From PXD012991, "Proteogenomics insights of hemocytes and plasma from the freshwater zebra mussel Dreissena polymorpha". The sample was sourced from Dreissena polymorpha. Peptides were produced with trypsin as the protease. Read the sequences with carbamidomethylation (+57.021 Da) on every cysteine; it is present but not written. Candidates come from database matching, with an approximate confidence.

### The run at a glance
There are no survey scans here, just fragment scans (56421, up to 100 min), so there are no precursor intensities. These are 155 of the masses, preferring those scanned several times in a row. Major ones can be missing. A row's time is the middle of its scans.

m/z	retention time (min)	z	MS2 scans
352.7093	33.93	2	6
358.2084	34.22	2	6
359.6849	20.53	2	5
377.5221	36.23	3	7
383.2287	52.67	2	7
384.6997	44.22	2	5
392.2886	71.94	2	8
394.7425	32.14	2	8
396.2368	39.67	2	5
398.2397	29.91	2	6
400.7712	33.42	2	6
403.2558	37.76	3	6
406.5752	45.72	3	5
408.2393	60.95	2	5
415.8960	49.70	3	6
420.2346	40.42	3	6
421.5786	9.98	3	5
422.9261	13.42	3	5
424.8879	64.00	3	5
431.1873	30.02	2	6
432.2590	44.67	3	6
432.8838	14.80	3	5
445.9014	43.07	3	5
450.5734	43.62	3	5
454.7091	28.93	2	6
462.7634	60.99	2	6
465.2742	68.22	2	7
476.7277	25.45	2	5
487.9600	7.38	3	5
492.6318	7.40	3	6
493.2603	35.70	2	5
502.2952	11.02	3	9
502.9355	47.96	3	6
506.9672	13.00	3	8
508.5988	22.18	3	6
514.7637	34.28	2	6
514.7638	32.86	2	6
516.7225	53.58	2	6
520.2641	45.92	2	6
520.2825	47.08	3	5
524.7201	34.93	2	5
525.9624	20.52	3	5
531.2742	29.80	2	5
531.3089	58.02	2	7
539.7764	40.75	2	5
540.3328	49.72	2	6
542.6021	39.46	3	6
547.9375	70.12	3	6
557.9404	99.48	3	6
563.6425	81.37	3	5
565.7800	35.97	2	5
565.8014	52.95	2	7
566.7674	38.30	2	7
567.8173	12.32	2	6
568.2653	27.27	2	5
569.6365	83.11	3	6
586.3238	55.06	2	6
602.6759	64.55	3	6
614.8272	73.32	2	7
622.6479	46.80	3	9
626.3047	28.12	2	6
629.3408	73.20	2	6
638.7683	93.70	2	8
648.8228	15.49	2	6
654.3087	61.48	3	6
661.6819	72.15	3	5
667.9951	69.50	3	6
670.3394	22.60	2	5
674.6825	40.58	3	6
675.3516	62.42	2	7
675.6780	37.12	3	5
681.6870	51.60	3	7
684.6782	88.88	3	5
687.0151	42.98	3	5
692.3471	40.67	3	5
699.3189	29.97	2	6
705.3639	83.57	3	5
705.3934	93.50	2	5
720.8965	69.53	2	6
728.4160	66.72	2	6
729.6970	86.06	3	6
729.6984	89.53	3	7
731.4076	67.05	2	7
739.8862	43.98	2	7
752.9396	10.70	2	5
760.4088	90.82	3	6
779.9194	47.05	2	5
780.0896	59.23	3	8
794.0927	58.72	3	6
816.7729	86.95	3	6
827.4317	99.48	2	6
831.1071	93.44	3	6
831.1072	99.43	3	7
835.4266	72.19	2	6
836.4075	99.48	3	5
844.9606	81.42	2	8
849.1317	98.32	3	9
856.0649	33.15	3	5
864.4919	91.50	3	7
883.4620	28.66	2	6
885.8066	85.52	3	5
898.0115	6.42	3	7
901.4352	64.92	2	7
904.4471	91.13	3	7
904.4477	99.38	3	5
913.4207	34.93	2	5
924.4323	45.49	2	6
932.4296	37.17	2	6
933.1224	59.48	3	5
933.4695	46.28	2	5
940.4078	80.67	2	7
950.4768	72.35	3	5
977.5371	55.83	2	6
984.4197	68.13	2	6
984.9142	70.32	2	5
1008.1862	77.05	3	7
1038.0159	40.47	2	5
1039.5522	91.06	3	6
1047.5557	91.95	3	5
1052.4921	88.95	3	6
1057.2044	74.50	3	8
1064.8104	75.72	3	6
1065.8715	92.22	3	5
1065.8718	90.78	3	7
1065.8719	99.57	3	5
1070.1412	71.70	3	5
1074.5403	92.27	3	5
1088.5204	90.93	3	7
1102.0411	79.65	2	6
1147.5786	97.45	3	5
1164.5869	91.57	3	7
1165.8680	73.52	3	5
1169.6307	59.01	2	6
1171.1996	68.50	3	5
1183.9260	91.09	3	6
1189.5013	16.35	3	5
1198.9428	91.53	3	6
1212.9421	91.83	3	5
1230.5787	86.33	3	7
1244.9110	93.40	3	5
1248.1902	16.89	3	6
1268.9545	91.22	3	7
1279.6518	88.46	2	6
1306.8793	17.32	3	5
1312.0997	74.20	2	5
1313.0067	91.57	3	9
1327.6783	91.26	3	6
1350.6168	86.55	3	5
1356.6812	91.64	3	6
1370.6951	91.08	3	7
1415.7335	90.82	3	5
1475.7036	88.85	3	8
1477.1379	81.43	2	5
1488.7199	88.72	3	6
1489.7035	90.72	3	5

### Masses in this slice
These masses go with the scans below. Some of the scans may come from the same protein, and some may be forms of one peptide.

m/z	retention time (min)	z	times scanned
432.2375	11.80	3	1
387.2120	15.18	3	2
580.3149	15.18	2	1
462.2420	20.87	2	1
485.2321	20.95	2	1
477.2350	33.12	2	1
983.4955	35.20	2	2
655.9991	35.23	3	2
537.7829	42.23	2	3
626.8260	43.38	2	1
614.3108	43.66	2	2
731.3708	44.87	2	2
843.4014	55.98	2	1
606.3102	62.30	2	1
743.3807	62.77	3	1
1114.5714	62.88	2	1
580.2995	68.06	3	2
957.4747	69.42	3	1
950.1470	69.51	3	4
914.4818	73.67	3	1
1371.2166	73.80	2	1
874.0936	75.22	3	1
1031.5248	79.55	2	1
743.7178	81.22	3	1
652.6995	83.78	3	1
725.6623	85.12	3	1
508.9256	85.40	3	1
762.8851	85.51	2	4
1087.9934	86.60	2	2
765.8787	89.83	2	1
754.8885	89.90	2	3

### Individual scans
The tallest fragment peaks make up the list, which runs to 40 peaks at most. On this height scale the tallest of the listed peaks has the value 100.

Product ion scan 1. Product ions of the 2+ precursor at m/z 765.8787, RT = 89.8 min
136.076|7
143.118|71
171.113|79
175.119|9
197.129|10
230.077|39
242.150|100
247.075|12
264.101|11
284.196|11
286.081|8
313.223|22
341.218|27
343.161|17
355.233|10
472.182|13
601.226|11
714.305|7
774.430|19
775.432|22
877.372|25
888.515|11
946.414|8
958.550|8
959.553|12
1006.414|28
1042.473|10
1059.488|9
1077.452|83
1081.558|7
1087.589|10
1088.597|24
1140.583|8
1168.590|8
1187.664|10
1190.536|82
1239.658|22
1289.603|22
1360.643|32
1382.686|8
Suggested sequence: AVAVIAEYLESVNM plus a sodium ion in place of a proton (+21.982 Da), site not determined
Probability: 90%
Not ruled out: none in contention
Source protein: Profilin (DPMN_048050, A0A9D4I3M4)
Explained peaks:
y2: 264.101
y5: 601.226
y6: 714.305
y7: 877.372
y8: 1006.414
y9: 1077.452
y10: 1190.536
y11: 1289.603
y12: 1360.643
b2: 171.113
b3: 242.150
b4: 341.218
b10: 1081.558
b11: 1168.590
y2-NH3: 247.075
a2: 143.118
a4: 313.223
a11: 1140.583
internal AVI: 284.196
internal AVIA: 355.233
immonium Y: 136.076

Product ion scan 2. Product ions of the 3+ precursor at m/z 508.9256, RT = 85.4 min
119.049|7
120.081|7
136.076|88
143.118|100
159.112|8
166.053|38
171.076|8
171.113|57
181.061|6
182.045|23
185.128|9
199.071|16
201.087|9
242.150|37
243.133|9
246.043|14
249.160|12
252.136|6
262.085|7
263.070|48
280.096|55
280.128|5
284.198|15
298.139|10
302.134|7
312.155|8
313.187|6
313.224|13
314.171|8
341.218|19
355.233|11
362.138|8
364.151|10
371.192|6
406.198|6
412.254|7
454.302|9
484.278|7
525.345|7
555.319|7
Against scan 1, the neutral mass is about 5.99 Da lighter. Shared peaks include scan 1's b2, b3 and b4.
Suggested sequence: AVAVIAEYLESVNM(+15.99)
Probability: 99%
Not ruled out: none in contention
Source protein: Profilin (DPMN_048050, A0A9D4I3M4)
Explained peaks:
y1: 166.053
y2: 280.096
b2: 171.113
b3: 242.150
b4: 341.218
b5: 454.302
b6: 525.345
y2-H2O: 262.085
y2-NH3: 263.070
y3-NH3: 362.138
a2: 143.118
a4: 313.224
internal IA: 185.128
internal AE: 201.087
internal LE: 243.133
internal AVI: 284.198
internal IAE: 314.171
internal AVIA: 355.233
internal AEY: 364.151
internal EYL: 406.198
immonium Y: 136.076

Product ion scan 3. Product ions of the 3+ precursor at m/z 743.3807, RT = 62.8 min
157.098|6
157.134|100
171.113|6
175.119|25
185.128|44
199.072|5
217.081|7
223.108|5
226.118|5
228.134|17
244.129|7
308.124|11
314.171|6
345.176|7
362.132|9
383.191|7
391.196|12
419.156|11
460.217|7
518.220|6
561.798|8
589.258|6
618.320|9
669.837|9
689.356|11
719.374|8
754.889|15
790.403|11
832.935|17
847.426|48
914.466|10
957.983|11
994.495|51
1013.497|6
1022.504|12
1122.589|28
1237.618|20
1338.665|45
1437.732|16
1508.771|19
Suggested sequence: AIESYGVAVTDKFGTANLTDR
Probability: 99%
Not ruled out: none in contention
Source protein: Transgelin (DPMN_103316, A0A9D4H5V8)
Explained peaks:
y1: 175.119
y3: 391.196
y5: 618.320
y6: 689.356
y7: 790.403
y8: 847.426
y9: 994.495
y10: 1122.589
y10++: 561.798
y11: 1237.618
y12: 1338.665
y12++: 669.837
y13: 1437.732
y13++: 719.374
y14: 1508.771
y14++: 754.889
y16++: 832.935
y17++: 914.466
y18++: 957.983
y19++: 1022.504
b2: 185.128
b3: 314.171
y4-NH3++: 244.129
y19-H2O++: 1013.497
b4-H2O: 383.191
a2: 157.134
internal GV: 157.098
internal VA: 171.113
internal ES-H2O: 199.072
internal ES: 217.081
internal NL: 228.134
internal SYG: 308.124
internal TDK: 345.176

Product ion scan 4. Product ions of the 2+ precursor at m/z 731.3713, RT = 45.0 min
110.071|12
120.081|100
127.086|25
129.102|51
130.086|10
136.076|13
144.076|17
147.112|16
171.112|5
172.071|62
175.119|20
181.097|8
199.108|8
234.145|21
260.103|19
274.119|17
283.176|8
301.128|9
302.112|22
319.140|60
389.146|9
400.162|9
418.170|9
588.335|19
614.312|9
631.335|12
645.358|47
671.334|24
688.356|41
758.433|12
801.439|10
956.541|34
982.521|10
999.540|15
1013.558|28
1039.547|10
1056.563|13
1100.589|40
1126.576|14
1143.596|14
Suggested sequence: NGFSGPTLGPK(+43.01)ESK
Probability: 75%
Not ruled out: none in contention
Source protein: Transgelin (DPMN_103316, A0A9D4H5V8), if the peptide is right
Explained peaks:
y1: 147.112
y2: 234.145
y5: 631.335
y6: 688.356
y7: 801.439
y9: 999.540
y10: 1056.563
y11: 1143.596
b2: 172.071
b3: 319.140
y1-H2O: 129.102
y1-NH3: 130.086
y5-NH3: 614.312
y6-NH3: 671.334
y9-NH3: 982.521
y10-NH3: 1039.547
y11-NH3: 1126.576
b3-H2O: 301.128
b3-NH3: 302.112
b4-NH3: 389.146
a2: 144.076
internal LG: 171.112
internal PT-H2O: 181.097
internal PT: 199.108
immonium F: 120.081

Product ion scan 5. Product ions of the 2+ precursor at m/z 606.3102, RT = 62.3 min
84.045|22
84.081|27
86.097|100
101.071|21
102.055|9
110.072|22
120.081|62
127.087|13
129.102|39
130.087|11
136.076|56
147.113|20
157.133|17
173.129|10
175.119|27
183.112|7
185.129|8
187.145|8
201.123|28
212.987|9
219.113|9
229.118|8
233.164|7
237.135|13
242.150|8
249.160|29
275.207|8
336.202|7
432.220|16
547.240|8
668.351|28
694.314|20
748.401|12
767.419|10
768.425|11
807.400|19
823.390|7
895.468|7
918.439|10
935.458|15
Suggested sequence: YLQLFDQER
Probability: 90%
Not ruled out: none in contention
Source protein: Amine oxidase domain-containing protein (DPMN_025493, A0A9D4LTD8)
Explained peaks:
y1: 175.119
y3: 432.220
y5: 694.314
y6: 807.400
y7: 935.458
y7-NH3: 918.439
a2: 249.160
internal LQ: 242.150
immonium E-H2O: 84.045
immonium L/I: 86.097
immonium Q: 101.071
immonium E: 102.055
immonium F: 120.081
immonium Y: 136.076

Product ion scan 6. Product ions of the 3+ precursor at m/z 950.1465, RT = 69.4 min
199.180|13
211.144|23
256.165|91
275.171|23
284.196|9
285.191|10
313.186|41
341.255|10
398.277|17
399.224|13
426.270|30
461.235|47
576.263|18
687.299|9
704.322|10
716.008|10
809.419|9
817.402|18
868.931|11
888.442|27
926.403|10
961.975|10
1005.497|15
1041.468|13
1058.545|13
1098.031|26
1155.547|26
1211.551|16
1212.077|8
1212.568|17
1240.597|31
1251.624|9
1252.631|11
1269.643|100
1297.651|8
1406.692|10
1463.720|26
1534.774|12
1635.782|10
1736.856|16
Suggested sequence: AAIIGLDGGASWTTAGHPNGIALQDGEGAK
Probability: 99%
Not ruled out: none in contention
Source protein: Profilin (DPMN_048050, A0A9D4I3M4)
Explained peaks:
y3: 275.171
y5: 461.235
y6: 576.263
y7: 704.322
y8: 817.402
y9: 888.442
y11: 1058.545
y13: 1269.643
y14: 1406.692
y15: 1463.720
y16: 1534.774
y18: 1736.856
y18++: 868.931
y19++: 961.975
y20++: 1005.497
y23++: 1098.031
y24++: 1155.547
y25++: 1212.077
y26++: 1240.597
b3: 256.165
b5: 426.270
y7-NH3: 687.299
y13-H2O: 1251.624
y13-NH3: 1252.631
a5: 398.277
internal IIG: 284.196
internal ALQ: 313.186
internal IGLD: 399.224

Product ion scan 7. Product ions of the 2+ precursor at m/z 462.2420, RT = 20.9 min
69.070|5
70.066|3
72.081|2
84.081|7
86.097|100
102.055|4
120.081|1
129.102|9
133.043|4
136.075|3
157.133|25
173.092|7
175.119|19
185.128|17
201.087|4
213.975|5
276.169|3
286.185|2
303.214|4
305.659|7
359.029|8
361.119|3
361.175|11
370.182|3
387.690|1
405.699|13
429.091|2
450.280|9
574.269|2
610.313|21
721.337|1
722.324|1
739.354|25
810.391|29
Suggested sequence: IAECFKR
Probability: 99%
Not ruled out: none in contention
Source protein: Profilin (DPMN_048050, A0A9D4I3M4)
Explained peaks:
y1: 175.119
y2: 303.214
y3: 450.280
y4: 610.313
y4++: 305.659
y5: 739.354
y5++: 370.182
y6: 810.391
y6++: 405.699
b2: 185.128
y2-NH3: 286.185
y5-H2O: 721.337
y5-NH3: 722.324
y5-H2O++: 361.175
a2: 157.133
internal AE-CO: 173.092
internal AE: 201.087
internal FK: 276.169
internal AEC: 361.119
immonium K-NH3: 84.081
immonium L/I: 86.097
immonium E: 102.055
immonium F: 120.081
immonium C(cam): 133.043

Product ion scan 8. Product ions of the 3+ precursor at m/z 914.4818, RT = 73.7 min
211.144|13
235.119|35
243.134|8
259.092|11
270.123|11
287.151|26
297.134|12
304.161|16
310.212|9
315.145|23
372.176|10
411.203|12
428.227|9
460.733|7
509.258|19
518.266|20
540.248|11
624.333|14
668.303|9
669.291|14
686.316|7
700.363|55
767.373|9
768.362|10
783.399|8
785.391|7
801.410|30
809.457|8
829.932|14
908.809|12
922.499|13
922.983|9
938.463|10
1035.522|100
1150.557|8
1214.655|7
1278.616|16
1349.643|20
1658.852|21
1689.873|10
Suggested sequence: QWIEEVLGKPLVAGADPHTPLGEER
Probability: 99%
Not ruled out: none in contention
Source protein: Transgelin (DPMN_103316, A0A9D4H5V8)
Explained peaks:
y2: 304.161
y6: 700.363
y7: 801.410
y8: 938.463
y9: 1035.522
y9++: 518.266
y10: 1150.557
y12: 1278.616
y13: 1349.643
y16: 1658.852
y16++: 829.932
y18++: 922.499
b2: 315.145
b3: 428.227
b5: 686.316
b6: 785.391
y7-H2O: 783.399
y8-H2O++: 460.733
y9-H2O++: 509.258
b2-H2O: 297.134
b3-NH3: 411.203
b4-NH3: 540.248
b5-H2O: 668.303
b5-NH3: 669.291
b6-H2O: 767.373
b6-NH3: 768.362
b16-NH3: 1689.873
a2: 287.151
prec-NH3+++: 908.809
internal PL: 211.144
internal PH: 235.119
internal IE: 243.134
internal EE: 259.092
internal PLV: 310.212
internal IEE: 372.176

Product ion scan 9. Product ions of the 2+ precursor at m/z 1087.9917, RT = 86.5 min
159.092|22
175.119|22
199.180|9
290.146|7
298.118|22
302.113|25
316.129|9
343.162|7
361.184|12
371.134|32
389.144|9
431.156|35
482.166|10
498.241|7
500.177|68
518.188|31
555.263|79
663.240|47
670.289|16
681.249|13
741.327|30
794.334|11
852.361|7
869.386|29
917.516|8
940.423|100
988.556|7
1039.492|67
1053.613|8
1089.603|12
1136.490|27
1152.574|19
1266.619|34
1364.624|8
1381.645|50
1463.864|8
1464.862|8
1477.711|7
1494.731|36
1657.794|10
Suggested sequence: (+42.01)-SWDSYLDNLVAQADGHADR
Probability: 99%
Not ruled out: none in contention
Source protein: Profilin (DPMN_048050, A0A9D4I3M4)
Explained peaks:
y1: 175.119
y2: 290.146
y3: 361.184
y4: 498.241
y5: 555.263
y6: 670.289
y7: 741.327
y8: 869.386
y9: 940.423
y10: 1039.492
y11: 1152.574
y12: 1266.619
y13: 1381.645
y14: 1494.731
y15: 1657.794
b2: 316.129
b3: 431.156
b4: 518.188
b5: 681.249
b6: 794.334
b9: 1136.490
y8-NH3: 852.361
y13-NH3: 1364.624
y14-NH3: 1477.711
b2-H2O: 298.118
b4-H2O: 500.177
b5-H2O: 663.240
internal WD: 302.113
internal LDN: 343.162
internal WDS-H2O: 371.134
internal WDS: 389.144
immonium W: 159.092

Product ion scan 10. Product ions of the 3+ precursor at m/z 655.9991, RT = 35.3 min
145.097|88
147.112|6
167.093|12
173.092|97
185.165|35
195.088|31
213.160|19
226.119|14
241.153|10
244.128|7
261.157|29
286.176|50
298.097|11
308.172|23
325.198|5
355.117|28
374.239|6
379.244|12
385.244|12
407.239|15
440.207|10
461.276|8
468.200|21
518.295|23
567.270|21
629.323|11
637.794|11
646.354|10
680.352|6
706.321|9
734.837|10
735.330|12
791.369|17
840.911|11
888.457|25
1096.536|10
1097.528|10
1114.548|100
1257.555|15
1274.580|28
Suggested sequence: TAIVIGHCPEGGQQGSLNK
Probability: 99%
Not ruled out: none in contention
Source protein: Profilin (DPMN_048050, A0A9D4I3M4)
Explained peaks:
y1: 147.112
y2: 261.157
y3: 374.239
y4: 461.276
y5: 518.295
y6: 646.354
y9: 888.457
y11: 1114.548
y12: 1274.580
y12++: 637.794
y13++: 706.321
y14++: 734.837
y15++: 791.369
y16++: 840.911
b2: 173.092
b3: 286.176
b4: 385.244
y2-NH3: 244.128
y6-NH3: 629.323
y11-H2O: 1096.536
y11-NH3: 1097.528
y12-NH3: 1257.555
a2: 145.097
internal GH-CO: 167.093
internal IV-CO: 185.165
internal GH: 195.088
internal IV: 213.160
internal HC: 298.097
internal IGH: 308.172
internal GHC: 355.117
internal VIGH: 407.239
internal IGHC: 468.200

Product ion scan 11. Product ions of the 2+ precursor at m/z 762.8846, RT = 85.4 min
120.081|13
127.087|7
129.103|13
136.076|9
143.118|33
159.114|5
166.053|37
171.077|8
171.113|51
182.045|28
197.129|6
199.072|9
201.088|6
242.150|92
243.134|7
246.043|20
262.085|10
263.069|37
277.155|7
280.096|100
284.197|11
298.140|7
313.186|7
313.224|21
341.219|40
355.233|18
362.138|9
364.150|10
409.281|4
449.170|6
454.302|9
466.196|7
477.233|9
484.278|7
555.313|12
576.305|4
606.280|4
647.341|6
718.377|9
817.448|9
Same neutral mass as scan 2, in a different charge state and at about the same time. The peaks in common include scan 2's b2, b3, b4, b5, y1 and y2.
Suggested sequence: AVAVIAEYLESVNM(+15.99)
Probability: 99%
Not ruled out: none in contention
Source protein: Profilin (DPMN_048050, A0A9D4I3M4)
Explained peaks:
y1: 166.053
y2: 280.096
y4: 466.196
b2: 171.113
b3: 242.150
b4: 341.219
b5: 454.302
b8: 817.448
y2-H2O: 262.085
y2-NH3: 263.069
y3-NH3: 362.138
y4-NH3: 449.170
a2: 143.118
a4: 313.224
internal AE: 201.088
internal LE: 243.134
internal YL: 277.155
internal AVI: 284.197
internal AVIA: 355.233
internal AEY: 364.150
internal IAEY: 477.233
immonium Y: 136.076

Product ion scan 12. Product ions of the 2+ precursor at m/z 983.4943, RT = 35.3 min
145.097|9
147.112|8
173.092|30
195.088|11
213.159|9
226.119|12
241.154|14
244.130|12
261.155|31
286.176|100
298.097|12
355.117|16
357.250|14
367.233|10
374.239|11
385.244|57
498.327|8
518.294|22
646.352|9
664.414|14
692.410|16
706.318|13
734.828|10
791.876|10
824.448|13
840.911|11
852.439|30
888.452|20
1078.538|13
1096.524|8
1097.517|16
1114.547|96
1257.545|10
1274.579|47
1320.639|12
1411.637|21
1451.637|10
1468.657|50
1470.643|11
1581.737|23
The same neutral mass as scan 10, at another charge and at about the same time. The peaks in common include that scan's y5, y6, y9, y11, y12, y13++, y14++ and y16++.
Suggested sequence: TAIVIGHCPEGGQQGSLNK
Probability: 99%
Not ruled out: none in contention
Source protein: Profilin (DPMN_048050, A0A9D4I3M4)
Explained peaks:
y1: 147.112
y2: 261.155
y3: 374.239
y5: 518.294
y6: 646.352
y9: 888.452
y11: 1114.547
y12: 1274.579
y13: 1411.637
y13++: 706.318
y14: 1468.657
y14++: 734.828
y15: 1581.737
y16++: 840.911
b2: 173.092
b3: 286.176
b4: 385.244
b5: 498.327
b7: 692.410
b8: 852.439
b10: 1078.538
b13: 1320.639
y2-NH3: 244.130
y11-NH3: 1097.517
y12-NH3: 1257.545
y14-NH3: 1451.637
b4-H2O: 367.233
a2: 145.097
a4: 357.250
a7: 664.414
a8: 824.448
internal GH: 195.088
internal IV: 213.159
internal HC: 298.097
internal GHC: 355.117

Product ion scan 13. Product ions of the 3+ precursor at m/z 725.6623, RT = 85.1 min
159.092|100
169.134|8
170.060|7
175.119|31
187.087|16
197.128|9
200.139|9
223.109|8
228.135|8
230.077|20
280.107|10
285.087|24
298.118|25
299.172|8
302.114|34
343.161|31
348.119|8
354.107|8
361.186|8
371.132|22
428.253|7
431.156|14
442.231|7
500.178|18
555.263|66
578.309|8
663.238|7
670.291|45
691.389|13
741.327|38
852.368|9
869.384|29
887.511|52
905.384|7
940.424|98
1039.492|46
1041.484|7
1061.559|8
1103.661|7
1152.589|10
The same neutral mass as scan 9, at another charge. Shared peaks include that scan's y1, y3, y5, y6, y7, y8, y9 and y10.
Suggested sequence: (+42.01)-SWDSYLDNLVAQADGHADR
Probability: 99%
Not ruled out: none in contention
Source protein: Profilin (DPMN_048050, A0A9D4I3M4)
Explained peaks:
y1: 175.119
y3: 361.186
y5: 555.263
y6: 670.291
y7: 741.327
y8: 869.384
y9: 940.424
y10: 1039.492
b3: 431.156
y8-NH3: 852.368
b2-H2O: 298.118
b4-H2O: 500.178
b5-H2O: 663.238
internal NL-CO: 200.139
internal NL: 228.135
internal DN: 230.077
internal VAQ: 299.172
internal WD: 302.114
internal LDN: 343.161
internal DNLV: 442.231
immonium W: 159.092

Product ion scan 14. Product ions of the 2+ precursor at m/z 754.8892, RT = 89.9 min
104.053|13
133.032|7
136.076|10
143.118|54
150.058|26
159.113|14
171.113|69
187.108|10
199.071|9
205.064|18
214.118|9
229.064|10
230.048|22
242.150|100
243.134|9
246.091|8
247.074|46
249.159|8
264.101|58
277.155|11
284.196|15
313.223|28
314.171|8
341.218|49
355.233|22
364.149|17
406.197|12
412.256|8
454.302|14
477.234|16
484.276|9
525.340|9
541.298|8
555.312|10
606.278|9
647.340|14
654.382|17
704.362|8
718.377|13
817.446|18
Relative to scan 11, the neutral mass is about 15.99 Da lighter. Shared peaks include that scan's b2, b3, b4, b5 and b8. Moved by the same mass: scan 11's y1 to 150.058, y2 to 264.101.
Suggested sequence: AVAVIAEYLESVNM
Probability: 99%
Not ruled out: none in contention
Source protein: Profilin (DPMN_048050, A0A9D4I3M4)
Explained peaks:
y1: 150.058
y2: 264.101
b2: 171.113
b3: 242.150
b4: 341.218
b5: 454.302
b6: 525.340
b7: 654.382
b8: 817.446
y2-H2O: 246.091
y2-NH3: 247.074
a2: 143.118
a4: 313.223
internal SV-CO: 159.113
internal SV: 187.108
internal VN: 214.118
internal LE: 243.134
internal YL-CO: 249.159
internal YL: 277.155
internal AVI: 284.196
internal IAE: 314.171
internal AVIA: 355.233
internal AEY: 364.149
internal EYL: 406.197
internal IAEY: 477.234
immonium M: 104.053
immonium Y: 136.076

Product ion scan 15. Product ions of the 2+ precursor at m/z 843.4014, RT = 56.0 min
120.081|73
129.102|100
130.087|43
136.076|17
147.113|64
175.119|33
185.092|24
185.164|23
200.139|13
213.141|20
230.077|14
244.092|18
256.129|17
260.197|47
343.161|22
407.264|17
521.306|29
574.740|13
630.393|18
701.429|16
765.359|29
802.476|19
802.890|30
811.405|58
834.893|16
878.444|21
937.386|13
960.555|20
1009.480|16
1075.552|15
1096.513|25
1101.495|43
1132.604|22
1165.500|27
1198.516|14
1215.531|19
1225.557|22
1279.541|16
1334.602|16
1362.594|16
Suggested sequence: QFRDM(+15.99)ENIDNFLK
Probability: 90%
Not ruled out: none in contention
Source protein: Transgelin (DPMN_103316, A0A9D4H5V8)
Explained peaks:
y1: 147.113
y2: 260.197
y3: 407.264
y4: 521.306
b7: 937.386
b9: 1165.500
b10: 1279.541
y1-H2O: 129.102
y1-NH3: 130.087
b9-CH4SO: 1101.495
b9-NH3++: 574.740
b10-CH4SO: 1215.531
prec-CH4SO++: 811.405
prec-NH3++: 834.893
internal NID: 343.161
immonium F: 120.081

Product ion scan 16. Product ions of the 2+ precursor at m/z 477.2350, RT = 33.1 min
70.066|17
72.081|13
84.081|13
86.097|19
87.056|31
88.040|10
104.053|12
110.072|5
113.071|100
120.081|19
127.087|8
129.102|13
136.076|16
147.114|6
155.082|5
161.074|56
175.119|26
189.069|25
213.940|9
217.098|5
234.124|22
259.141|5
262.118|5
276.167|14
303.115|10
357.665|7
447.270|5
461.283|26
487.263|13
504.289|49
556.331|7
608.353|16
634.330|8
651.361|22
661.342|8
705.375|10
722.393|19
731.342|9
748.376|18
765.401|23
Suggested sequence: GMNFGK(+43.01)TR
Probability: 90%
Not ruled out: none in contention
Source protein: Transgelin (DPMN_103316, A0A9D4H5V8)
Explained peaks:
y1: 175.119
y2: 276.167
y3: 447.270
y4: 504.289
y5: 651.361
y6: 765.401
b2: 189.069
b3: 303.115
y2-NH3: 259.141
y4-NH3: 487.263
y5-NH3: 634.330
y6-NH3: 748.376
a2: 161.074
internal NF-CO: 234.124
internal NF: 262.118
immonium N: 87.056
immonium M: 104.053
immonium F: 120.081

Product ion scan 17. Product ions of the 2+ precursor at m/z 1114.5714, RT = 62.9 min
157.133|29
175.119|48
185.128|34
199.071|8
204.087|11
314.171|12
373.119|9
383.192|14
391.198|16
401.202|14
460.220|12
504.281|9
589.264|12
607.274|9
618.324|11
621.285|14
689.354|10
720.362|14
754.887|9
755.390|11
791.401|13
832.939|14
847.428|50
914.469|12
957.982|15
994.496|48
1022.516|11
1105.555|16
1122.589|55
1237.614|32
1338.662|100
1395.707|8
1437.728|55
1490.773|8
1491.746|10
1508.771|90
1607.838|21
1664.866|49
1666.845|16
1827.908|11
The same neutral mass as scan 3, in a different charge state and at about the same time. Shared peaks include that scan's y12, y13, y14, y14++, y16++, y17++, y18++ and y19++.
Suggested sequence: AIESYGVAVTDKFGTANLTDR
Probability: 90%
Not ruled out: none in contention
Source protein: Transgelin (DPMN_103316, A0A9D4H5V8)
Explained peaks:
y1: 175.119
y3: 391.198
y4: 504.281
y5: 618.324
y6: 689.354
y8: 847.428
y9: 994.496
y10: 1122.589
y11: 1237.614
y12: 1338.662
y13: 1437.728
y14: 1508.771
y14++: 754.887
y15: 1607.838
y16: 1664.866
y16++: 832.939
y17: 1827.908
y17++: 914.469
y18++: 957.982
y19++: 1022.516
b2: 185.128
b3: 314.171
b4: 401.202
b6: 621.285
b7: 720.362
b8: 791.401
y14-H2O: 1490.773
y14-NH3: 1491.746
b4-H2O: 383.192
a2: 157.133
prec-H2O++: 1105.555
y14++ M+1: 755.390

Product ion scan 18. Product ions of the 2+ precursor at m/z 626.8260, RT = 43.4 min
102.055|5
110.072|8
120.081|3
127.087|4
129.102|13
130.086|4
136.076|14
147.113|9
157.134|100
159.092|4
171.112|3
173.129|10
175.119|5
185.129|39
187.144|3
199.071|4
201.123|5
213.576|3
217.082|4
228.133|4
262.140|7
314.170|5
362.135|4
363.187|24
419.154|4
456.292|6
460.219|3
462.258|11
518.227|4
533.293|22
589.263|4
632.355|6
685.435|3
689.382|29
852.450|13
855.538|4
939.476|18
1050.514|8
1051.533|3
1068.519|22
Against scan 3, the neutral mass is about 975.48 Da lighter. Shared peaks include scan 3's b2 and b3. Shifted by that mass: scan 3's y11 to 262.140 (y2 here), y12 to 363.187 (y3 here), y13 to 462.258 (y4 here), y14 to 533.293 (y5 here).
Suggested sequence: AIESYGVAVTDK
Probability: 99%
Not ruled out: none in contention
Source protein: Transgelin (DPMN_103316, A0A9D4H5V8)
Explained peaks:
y1: 147.113
y2: 262.140
y3: 363.187
y4: 462.258
y5: 533.293
y6: 632.355
y7: 689.382
y8: 852.450
y9: 939.476
y10: 1068.519
b2: 185.129
b3: 314.170
y1-H2O: 129.102
y1-NH3: 130.086
y10-H2O: 1050.514
a2: 157.134
internal VA: 171.112
internal VT-CO: 173.129
internal ES-H2O: 199.071
internal VT: 201.123
internal ES: 217.082
internal GVA: 228.133
immonium E: 102.055
immonium Y: 136.076

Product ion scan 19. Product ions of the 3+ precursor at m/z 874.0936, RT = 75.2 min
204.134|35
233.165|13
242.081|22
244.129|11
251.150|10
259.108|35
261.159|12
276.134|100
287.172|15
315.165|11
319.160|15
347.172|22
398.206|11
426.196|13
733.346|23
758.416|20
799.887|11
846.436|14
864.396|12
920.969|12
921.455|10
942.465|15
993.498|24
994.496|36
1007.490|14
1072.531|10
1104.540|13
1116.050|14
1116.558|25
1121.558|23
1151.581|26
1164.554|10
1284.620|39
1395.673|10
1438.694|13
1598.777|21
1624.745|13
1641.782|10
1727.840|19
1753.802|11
Suggested sequence: unassigned

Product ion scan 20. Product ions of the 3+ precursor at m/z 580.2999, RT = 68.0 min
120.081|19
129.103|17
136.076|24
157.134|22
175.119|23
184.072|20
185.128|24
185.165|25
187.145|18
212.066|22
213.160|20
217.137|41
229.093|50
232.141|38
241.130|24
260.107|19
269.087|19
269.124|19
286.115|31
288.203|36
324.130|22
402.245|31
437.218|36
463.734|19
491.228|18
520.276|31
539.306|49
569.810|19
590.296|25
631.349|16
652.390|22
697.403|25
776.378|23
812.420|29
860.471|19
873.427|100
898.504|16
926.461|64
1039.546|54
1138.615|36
Suggested sequence: NNGMAIVLNCIHAVGR
Probability: 99%
Not ruled out: none in contention
Source protein: Transgelin (DPMN_103316, A0A9D4H5V8)
Explained peaks:
y1: 175.119
y2: 232.141
y4: 402.245
y5: 539.306
y6: 652.390
y7: 812.420
y8: 926.461
y8++: 463.734
y9: 1039.546
y9++: 520.276
y10: 1138.615
y10++: 569.810
b2: 229.093
b3: 286.115
b2-NH3: 212.066
b3-NH3: 269.087
internal AI-CO: 157.134
internal AI: 185.128
internal IV-CO: 185.165
internal IV: 213.160
internal GMA: 260.107

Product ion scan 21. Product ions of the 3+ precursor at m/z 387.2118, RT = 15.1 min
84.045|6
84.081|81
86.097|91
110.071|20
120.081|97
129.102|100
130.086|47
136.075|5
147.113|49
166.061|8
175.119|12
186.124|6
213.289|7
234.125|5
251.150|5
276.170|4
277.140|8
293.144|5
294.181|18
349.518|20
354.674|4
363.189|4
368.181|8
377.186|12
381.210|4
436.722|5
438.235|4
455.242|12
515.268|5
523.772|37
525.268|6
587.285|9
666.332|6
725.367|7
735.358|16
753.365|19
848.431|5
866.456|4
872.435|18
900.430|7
Suggested sequence: IHRVESGSFK
Probability: 99%
Not ruled out: none in contention
Source protein: Transgelin (DPMN_103316, A0A9D4H5V8)
Explained peaks:
y1: 147.113
y2: 294.181
y3: 381.210
y4: 438.235
y5: 525.268
y8++: 455.242
y9++: 523.772
y9+++: 349.518
b2: 251.150
b8: 866.456
y1-H2O: 129.102
y1-NH3: 130.086
y2-H2O: 276.170
y7-H2O: 735.358
b8-H2O: 848.431
immonium E-H2O: 84.045
immonium K-NH3: 84.081
immonium L/I: 86.097
immonium H: 110.071
immonium F: 120.081

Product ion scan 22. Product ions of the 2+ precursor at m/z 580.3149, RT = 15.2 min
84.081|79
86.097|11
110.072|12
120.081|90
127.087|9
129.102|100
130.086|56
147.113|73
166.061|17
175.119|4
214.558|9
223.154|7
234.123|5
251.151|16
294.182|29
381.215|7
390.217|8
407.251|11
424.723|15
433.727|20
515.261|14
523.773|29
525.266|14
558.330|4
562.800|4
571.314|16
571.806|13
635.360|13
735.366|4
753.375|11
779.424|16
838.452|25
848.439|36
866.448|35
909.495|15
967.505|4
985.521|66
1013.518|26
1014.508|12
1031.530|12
The same neutral mass as scan 21, at another charge and at about the same time. The peaks in common include scan 21's b2, b8, y1, y2, y3, y5 and y9++.
Suggested sequence: IHRVESGSFK
Probability: 99%
Not ruled out: none in contention
Source protein: Transgelin (DPMN_103316, A0A9D4H5V8)
Explained peaks:
y1: 147.113
y2: 294.182
y3: 381.215
y5: 525.266
y7: 753.375
y9++: 523.773
b2: 251.151
b3: 407.251
b5: 635.360
b7: 779.424
b7++: 390.217
b8: 866.448
b8++: 433.727
b9: 1013.518
y1-H2O: 129.102
y1-NH3: 130.086
y7-H2O: 735.366
y9-NH3++: 515.261
b8-H2O: 848.439
b8-H2O++: 424.723
a2: 223.154
a8: 838.452
a9: 985.521
prec-H2O++: 571.314
prec-NH3++: 571.806
immonium K-NH3: 84.081
immonium L/I: 86.097
immonium H: 110.072
immonium F: 120.081

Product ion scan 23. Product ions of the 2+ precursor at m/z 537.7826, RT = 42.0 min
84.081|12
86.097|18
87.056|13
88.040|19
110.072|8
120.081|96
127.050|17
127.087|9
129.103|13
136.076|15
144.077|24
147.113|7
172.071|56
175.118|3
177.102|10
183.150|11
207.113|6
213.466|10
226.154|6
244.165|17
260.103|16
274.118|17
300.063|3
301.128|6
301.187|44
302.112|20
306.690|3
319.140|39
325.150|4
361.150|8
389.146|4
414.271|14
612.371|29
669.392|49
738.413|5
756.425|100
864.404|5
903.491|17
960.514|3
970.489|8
Suggested sequence: NGFSGPTLGPK
Probability: 99%
Not ruled out: none in contention
Source protein: Transgelin (DPMN_103316, A0A9D4H5V8)
Explained peaks:
y1: 147.113
y2: 244.165
y3: 301.187
y4: 414.271
y6: 612.371
y6++: 306.690
y7: 669.392
y8: 756.425
y9: 903.491
y10: 960.514
b2: 172.071
b3: 319.140
y1-H2O: 129.103
y2-H2O: 226.154
y8-H2O: 738.413
b3-H2O: 301.128
b3-NH3: 302.112
b4-NH3: 389.146
a1: 87.056
a2: 144.077
immonium K-NH3: 84.081
immonium L/I: 86.097
immonium F: 120.081

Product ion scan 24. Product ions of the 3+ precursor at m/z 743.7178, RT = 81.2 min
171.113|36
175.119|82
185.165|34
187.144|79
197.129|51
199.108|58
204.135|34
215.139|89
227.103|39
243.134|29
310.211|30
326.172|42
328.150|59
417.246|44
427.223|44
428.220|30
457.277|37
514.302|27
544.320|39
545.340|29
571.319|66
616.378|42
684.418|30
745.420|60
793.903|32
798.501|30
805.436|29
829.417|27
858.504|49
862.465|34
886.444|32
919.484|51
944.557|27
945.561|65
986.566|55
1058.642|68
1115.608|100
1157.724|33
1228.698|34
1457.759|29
Suggested sequence: LTLENAENDIEQLEAKLER as its M+1 isotope
Probability: 99%
Not ruled out: none in contention
Source protein: BAR domain-containing protein (DPMN_130623, A0A9D4H7X8)
Explained peaks:
y1: 175.119
y3: 417.246
y4: 545.340
y5: 616.378
y6: 745.420
y7: 858.504
y8: 986.566
y9: 1115.608
y10: 1228.698
y12: 1457.759
y13++: 793.903
y14++: 829.417
y15++: 886.444
b2: 215.139
b2-H2O: 197.129
b3-H2O: 310.211
a2: 187.144
internal LE: 243.134

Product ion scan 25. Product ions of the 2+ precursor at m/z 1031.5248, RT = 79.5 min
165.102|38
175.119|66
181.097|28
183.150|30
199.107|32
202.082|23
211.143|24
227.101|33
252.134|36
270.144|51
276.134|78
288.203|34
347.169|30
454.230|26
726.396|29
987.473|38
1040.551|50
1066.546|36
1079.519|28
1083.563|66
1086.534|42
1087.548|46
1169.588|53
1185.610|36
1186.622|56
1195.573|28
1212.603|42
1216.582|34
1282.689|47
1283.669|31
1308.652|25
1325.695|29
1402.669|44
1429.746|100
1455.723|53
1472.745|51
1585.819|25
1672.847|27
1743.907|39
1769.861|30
Suggested sequence: unassigned

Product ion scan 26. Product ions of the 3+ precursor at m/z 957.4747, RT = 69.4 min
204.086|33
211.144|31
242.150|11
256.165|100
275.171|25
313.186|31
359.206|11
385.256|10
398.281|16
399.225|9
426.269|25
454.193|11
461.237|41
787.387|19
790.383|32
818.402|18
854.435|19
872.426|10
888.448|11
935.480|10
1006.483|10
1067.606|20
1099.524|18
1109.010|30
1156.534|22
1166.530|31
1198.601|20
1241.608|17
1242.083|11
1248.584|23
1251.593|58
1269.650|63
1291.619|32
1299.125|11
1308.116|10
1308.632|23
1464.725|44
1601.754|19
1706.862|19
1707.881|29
Suggested sequence: AAIIGLDGGASWTTAGHPNGIALQDGEGAK with a sodium ion in place of a proton (+21.982 Da); the site is not settled
Probability: 40%
Not ruled out: none in contention
Source protein: Profilin (DPMN_048050, A0A9D4I3M4), if the peptide is right
Explained peaks:
y3: 275.171
y5: 461.237
y9: 888.448
y13: 1269.650
y17++: 818.402
y24++: 1166.530
y26++: 1251.593
y27++: 1308.116
y27+++: 872.426
b3: 256.165
b5: 426.269
b16: 1464.725
b17: 1601.754
y27-H2O++: 1299.125
internal LQ: 242.150
internal ALQ: 313.186

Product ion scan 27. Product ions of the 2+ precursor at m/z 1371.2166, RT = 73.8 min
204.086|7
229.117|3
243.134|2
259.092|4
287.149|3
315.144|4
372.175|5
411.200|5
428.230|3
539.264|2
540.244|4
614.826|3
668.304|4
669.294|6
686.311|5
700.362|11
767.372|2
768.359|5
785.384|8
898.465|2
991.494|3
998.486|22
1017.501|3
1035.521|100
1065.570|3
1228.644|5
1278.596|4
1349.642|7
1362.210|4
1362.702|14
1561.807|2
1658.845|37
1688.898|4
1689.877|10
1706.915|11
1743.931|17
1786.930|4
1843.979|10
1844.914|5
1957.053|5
The same neutral mass as scan 8, at another charge and at about the same time. The peaks in common include scan 8's b3, b5, b6, y6, y9, y12, y13 and y16.
Suggested sequence: QWIEEVLGKPLVAGADPHTPLGEER
Probability: 99%
Not ruled out: none in contention
Source protein: Transgelin (DPMN_103316, A0A9D4H5V8)
Explained peaks:
y6: 700.362
y9: 1035.521
y12: 1278.596
y13: 1349.642
y15: 1561.807
y16: 1658.845
y17: 1786.930
y18: 1843.979
y19: 1957.053
b2: 315.144
b3: 428.230
b5: 686.311
b6: 785.384
b7: 898.465
b16: 1706.915
y9-H2O: 1017.501
b3-NH3: 411.200
b4-H2O: 539.264
b4-NH3: 540.244
b5-H2O: 668.304
b5-NH3: 669.294
b6-H2O: 767.372
b6-NH3: 768.359
b9-H2O: 1065.570
b16-H2O: 1688.898
b16-NH3: 1689.877
a2: 287.149
prec-H2O++: 1362.210
prec-NH3++: 1362.702
internal EV: 229.117
internal IE: 243.134
internal EE: 259.092
internal IEE: 372.175

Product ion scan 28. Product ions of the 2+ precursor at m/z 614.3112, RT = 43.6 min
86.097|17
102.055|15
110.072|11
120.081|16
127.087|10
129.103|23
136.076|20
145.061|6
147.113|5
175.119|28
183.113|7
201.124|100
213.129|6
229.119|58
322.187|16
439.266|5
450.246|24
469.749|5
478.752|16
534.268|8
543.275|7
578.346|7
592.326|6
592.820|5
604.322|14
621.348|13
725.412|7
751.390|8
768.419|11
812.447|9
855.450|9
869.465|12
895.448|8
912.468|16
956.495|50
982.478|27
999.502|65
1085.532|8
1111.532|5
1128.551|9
Suggested sequence: VESGSFK(+43.01)QFR
Probability: 90%
Not ruled out: none in contention
Source protein: Transgelin (DPMN_103316, A0A9D4H5V8)
Explained peaks:
y1: 175.119
y2: 322.187
y3: 450.246
y4: 621.348
y5: 768.419
y6: 855.450
y7: 912.468
y8: 999.502
y9: 1128.551
b2: 229.119
y4-NH3: 604.322
y5-NH3: 751.390
y7-NH3: 895.448
y8-NH3: 982.478
a2: 201.124
internal SG: 145.061
internal SFK(+43.01)Q: 534.268
immonium E: 102.055
immonium F: 120.081

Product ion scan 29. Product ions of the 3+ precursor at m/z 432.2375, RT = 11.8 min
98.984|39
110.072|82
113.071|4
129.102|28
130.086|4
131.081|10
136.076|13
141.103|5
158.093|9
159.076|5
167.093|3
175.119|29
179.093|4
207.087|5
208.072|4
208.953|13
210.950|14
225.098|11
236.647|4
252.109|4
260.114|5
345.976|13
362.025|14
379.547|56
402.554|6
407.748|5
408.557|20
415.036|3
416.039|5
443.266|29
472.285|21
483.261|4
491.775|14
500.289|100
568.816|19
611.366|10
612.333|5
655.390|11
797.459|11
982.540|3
Suggested sequence: ASHNASVRPTVR
Probability: 99%
Not ruled out: none in contention
Source protein: Uncharacterized protein (DPMN_073034, A0A9D4HCF7)
Explained peaks:
y1: 175.119
y4: 472.285
y4++: 236.647
y7++: 407.748
y8++: 443.266
y9++: 500.289
y10++: 568.816
y10+++: 379.547
y11++: 612.333
y11+++: 408.557
b2: 159.076
y1-NH3: 158.093
y5-NH3: 611.366
y7-NH3: 797.459
y9-NH3: 982.540
y9-NH3++: 491.775
a2: 131.081
internal SH-H2O: 207.087
internal SH: 225.098
internal HN: 252.109
immonium H: 110.072

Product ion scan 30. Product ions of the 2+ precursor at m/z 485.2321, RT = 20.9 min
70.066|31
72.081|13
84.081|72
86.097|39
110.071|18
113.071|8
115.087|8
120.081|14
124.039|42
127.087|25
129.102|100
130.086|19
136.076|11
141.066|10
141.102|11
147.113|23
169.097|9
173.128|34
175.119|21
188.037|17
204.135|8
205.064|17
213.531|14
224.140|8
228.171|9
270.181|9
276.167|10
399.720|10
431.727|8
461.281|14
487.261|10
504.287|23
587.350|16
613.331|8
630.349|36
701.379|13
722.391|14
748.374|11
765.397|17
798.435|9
Against scan 16, the neutral mass is about 15.99 Da heavier. Recurring here: scan 16's y1, y2, y4 and y6. Shifted by that mass: scan 16's b2 to 205.064.
Suggested sequence: GM(+15.99)NFGK(+43.01)TR
Probability: 85%
Not ruled out: none in contention
Source protein: Transgelin (DPMN_103316, A0A9D4H5V8)
Explained peaks:
y1: 175.119
y2: 276.167
y4: 504.287
y6: 765.397
b2: 205.064
y4-NH3: 487.261
y6-NH3: 748.374
b2-CH4SO: 141.066
immonium F: 120.081

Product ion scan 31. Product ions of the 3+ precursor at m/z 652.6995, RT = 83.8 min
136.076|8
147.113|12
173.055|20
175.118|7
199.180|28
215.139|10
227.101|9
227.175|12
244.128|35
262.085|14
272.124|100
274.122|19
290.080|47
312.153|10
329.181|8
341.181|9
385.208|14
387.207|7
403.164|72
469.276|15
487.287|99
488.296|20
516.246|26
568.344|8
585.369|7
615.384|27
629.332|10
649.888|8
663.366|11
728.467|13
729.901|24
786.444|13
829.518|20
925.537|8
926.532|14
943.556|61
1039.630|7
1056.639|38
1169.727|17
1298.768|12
Suggested sequence: DGVLLCELINTLKPGSVK
Probability: 99%
Not ruled out: none in contention
Source protein: Transgelin (DPMN_103316, A0A9D4H5V8)
Explained peaks:
y1: 147.113
y5: 487.287
y6: 615.384
y7: 728.467
y8: 829.518
y9: 943.556
y10: 1056.639
y11: 1169.727
y11++: 585.369
y12: 1298.768
y12++: 649.888
y13++: 729.901
y14++: 786.444
b2: 173.055
b3: 272.124
b4: 385.208
y5-H2O: 469.276
y9-NH3: 926.532
a3: 244.128
internal LL-CO: 199.180
internal TL: 215.139
internal LL: 227.175
internal CE-CO: 262.085
internal LC: 274.122
internal CE: 290.080
internal INT: 329.181
internal PGSV: 341.181
internal LLC: 387.207
internal LCE: 403.164
internal LLCE: 516.246

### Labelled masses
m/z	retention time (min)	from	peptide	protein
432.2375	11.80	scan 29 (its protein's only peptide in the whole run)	ASHNASVRPTVR	Uncharacterized protein (A0A9D4HCF7) (rests on one peptide)
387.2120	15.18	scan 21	IHRVESGSFK	Transgelin (A0A9D4H5V8)
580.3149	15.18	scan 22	IHRVESGSFK	Transgelin (A0A9D4H5V8)
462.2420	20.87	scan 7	IAECFKR	Profilin (A0A9D4I3M4)
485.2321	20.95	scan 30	GM(+15.99)NFGK(+43.01)TR	Transgelin (A0A9D4H5V8)
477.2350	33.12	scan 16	GMNFGK(+43.01)TR	Transgelin (A0A9D4H5V8)
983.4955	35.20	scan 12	TAIVIGHCPEGGQQGSLNK	Profilin (A0A9D4I3M4)
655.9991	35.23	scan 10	TAIVIGHCPEGGQQGSLNK	Profilin (A0A9D4I3M4)
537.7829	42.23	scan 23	NGFSGPTLGPK	Transgelin (A0A9D4H5V8)
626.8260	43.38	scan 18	AIESYGVAVTDK	Transgelin (A0A9D4H5V8)
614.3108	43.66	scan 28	VESGSFK(+43.01)QFR	Transgelin (A0A9D4H5V8)
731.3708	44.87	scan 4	NGFSGPTLGPK(+43.01)ESK (uncertain)	Transgelin (A0A9D4H5V8), if the peptide is right
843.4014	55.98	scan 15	QFRDM(+15.99)ENIDNFLK	Transgelin (A0A9D4H5V8)
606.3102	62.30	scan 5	YLQLFDQER	Amine oxidase domain-containing protein (A0A9D4LTD8)
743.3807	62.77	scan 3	AIESYGVAVTDKFGTANLTDR	Transgelin (A0A9D4H5V8)
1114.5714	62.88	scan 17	AIESYGVAVTDKFGTANLTDR	Transgelin (A0A9D4H5V8)
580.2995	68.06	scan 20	NNGMAIVLNCIHAVGR	Transgelin (A0A9D4H5V8)
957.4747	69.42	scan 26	AAIIGLDGGASWTTAGHPNGIALQDGEGAK and a sodium ion in place of a proton (+21.982 Da), position not fixed by the fragments (only a guess)	Profilin (A0A9D4I3M4), if the peptide is right
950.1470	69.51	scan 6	AAIIGLDGGASWTTAGHPNGIALQDGEGAK	Profilin (A0A9D4I3M4)
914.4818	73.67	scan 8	QWIEEVLGKPLVAGADPHTPLGEER	Transgelin (A0A9D4H5V8)
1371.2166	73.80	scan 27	QWIEEVLGKPLVAGADPHTPLGEER	Transgelin (A0A9D4H5V8)
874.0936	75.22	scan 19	not assigned	-
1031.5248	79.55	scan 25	not assigned	-
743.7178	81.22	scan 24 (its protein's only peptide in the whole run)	LTLENAENDIEQLEAKLER as its M+1 isotope	BAR domain-containing protein (A0A9D4H7X8) (rests on one peptide)
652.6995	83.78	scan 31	DGVLLCELINTLKPGSVK	Transgelin (A0A9D4H5V8)
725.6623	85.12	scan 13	(+42.01)-SWDSYLDNLVAQADGHADR	Profilin (A0A9D4I3M4)
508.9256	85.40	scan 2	AVAVIAEYLESVNM(+15.99)	Profilin (A0A9D4I3M4)
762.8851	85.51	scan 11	AVAVIAEYLESVNM(+15.99)	Profilin (A0A9D4I3M4)
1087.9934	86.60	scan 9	(+42.01)-SWDSYLDNLVAQADGHADR	Profilin (A0A9D4I3M4)
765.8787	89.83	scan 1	AVAVIAEYLESVNM plus a sodium ion in place of a proton (+21.982 Da), site not determined	Profilin (A0A9D4I3M4)
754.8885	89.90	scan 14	AVAVIAEYLESVNM	Profilin (A0A9D4I3M4)

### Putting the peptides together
- Scans 1, 2, 6, 7, 9, 10, 11, 12, 13 and 14: 5 peptides of Profilin (DPMN_048050, A0A9D4I3M4). These scans cover residues 2-57 and 103-135 of its 135 residues. Scan 26 may belong here too.
- Scans 3, 8, 15, 16, 17, 18, 20, 21, 22, 23, 27, 28, 30 and 31: 10 peptides of Transgelin (DPMN_103316, A0A9D4H5V8). These scans cover residues 32-56, 63-80, 82-141, 146-156 and 191-198 of its 202 residues. Scan 4 may belong here too.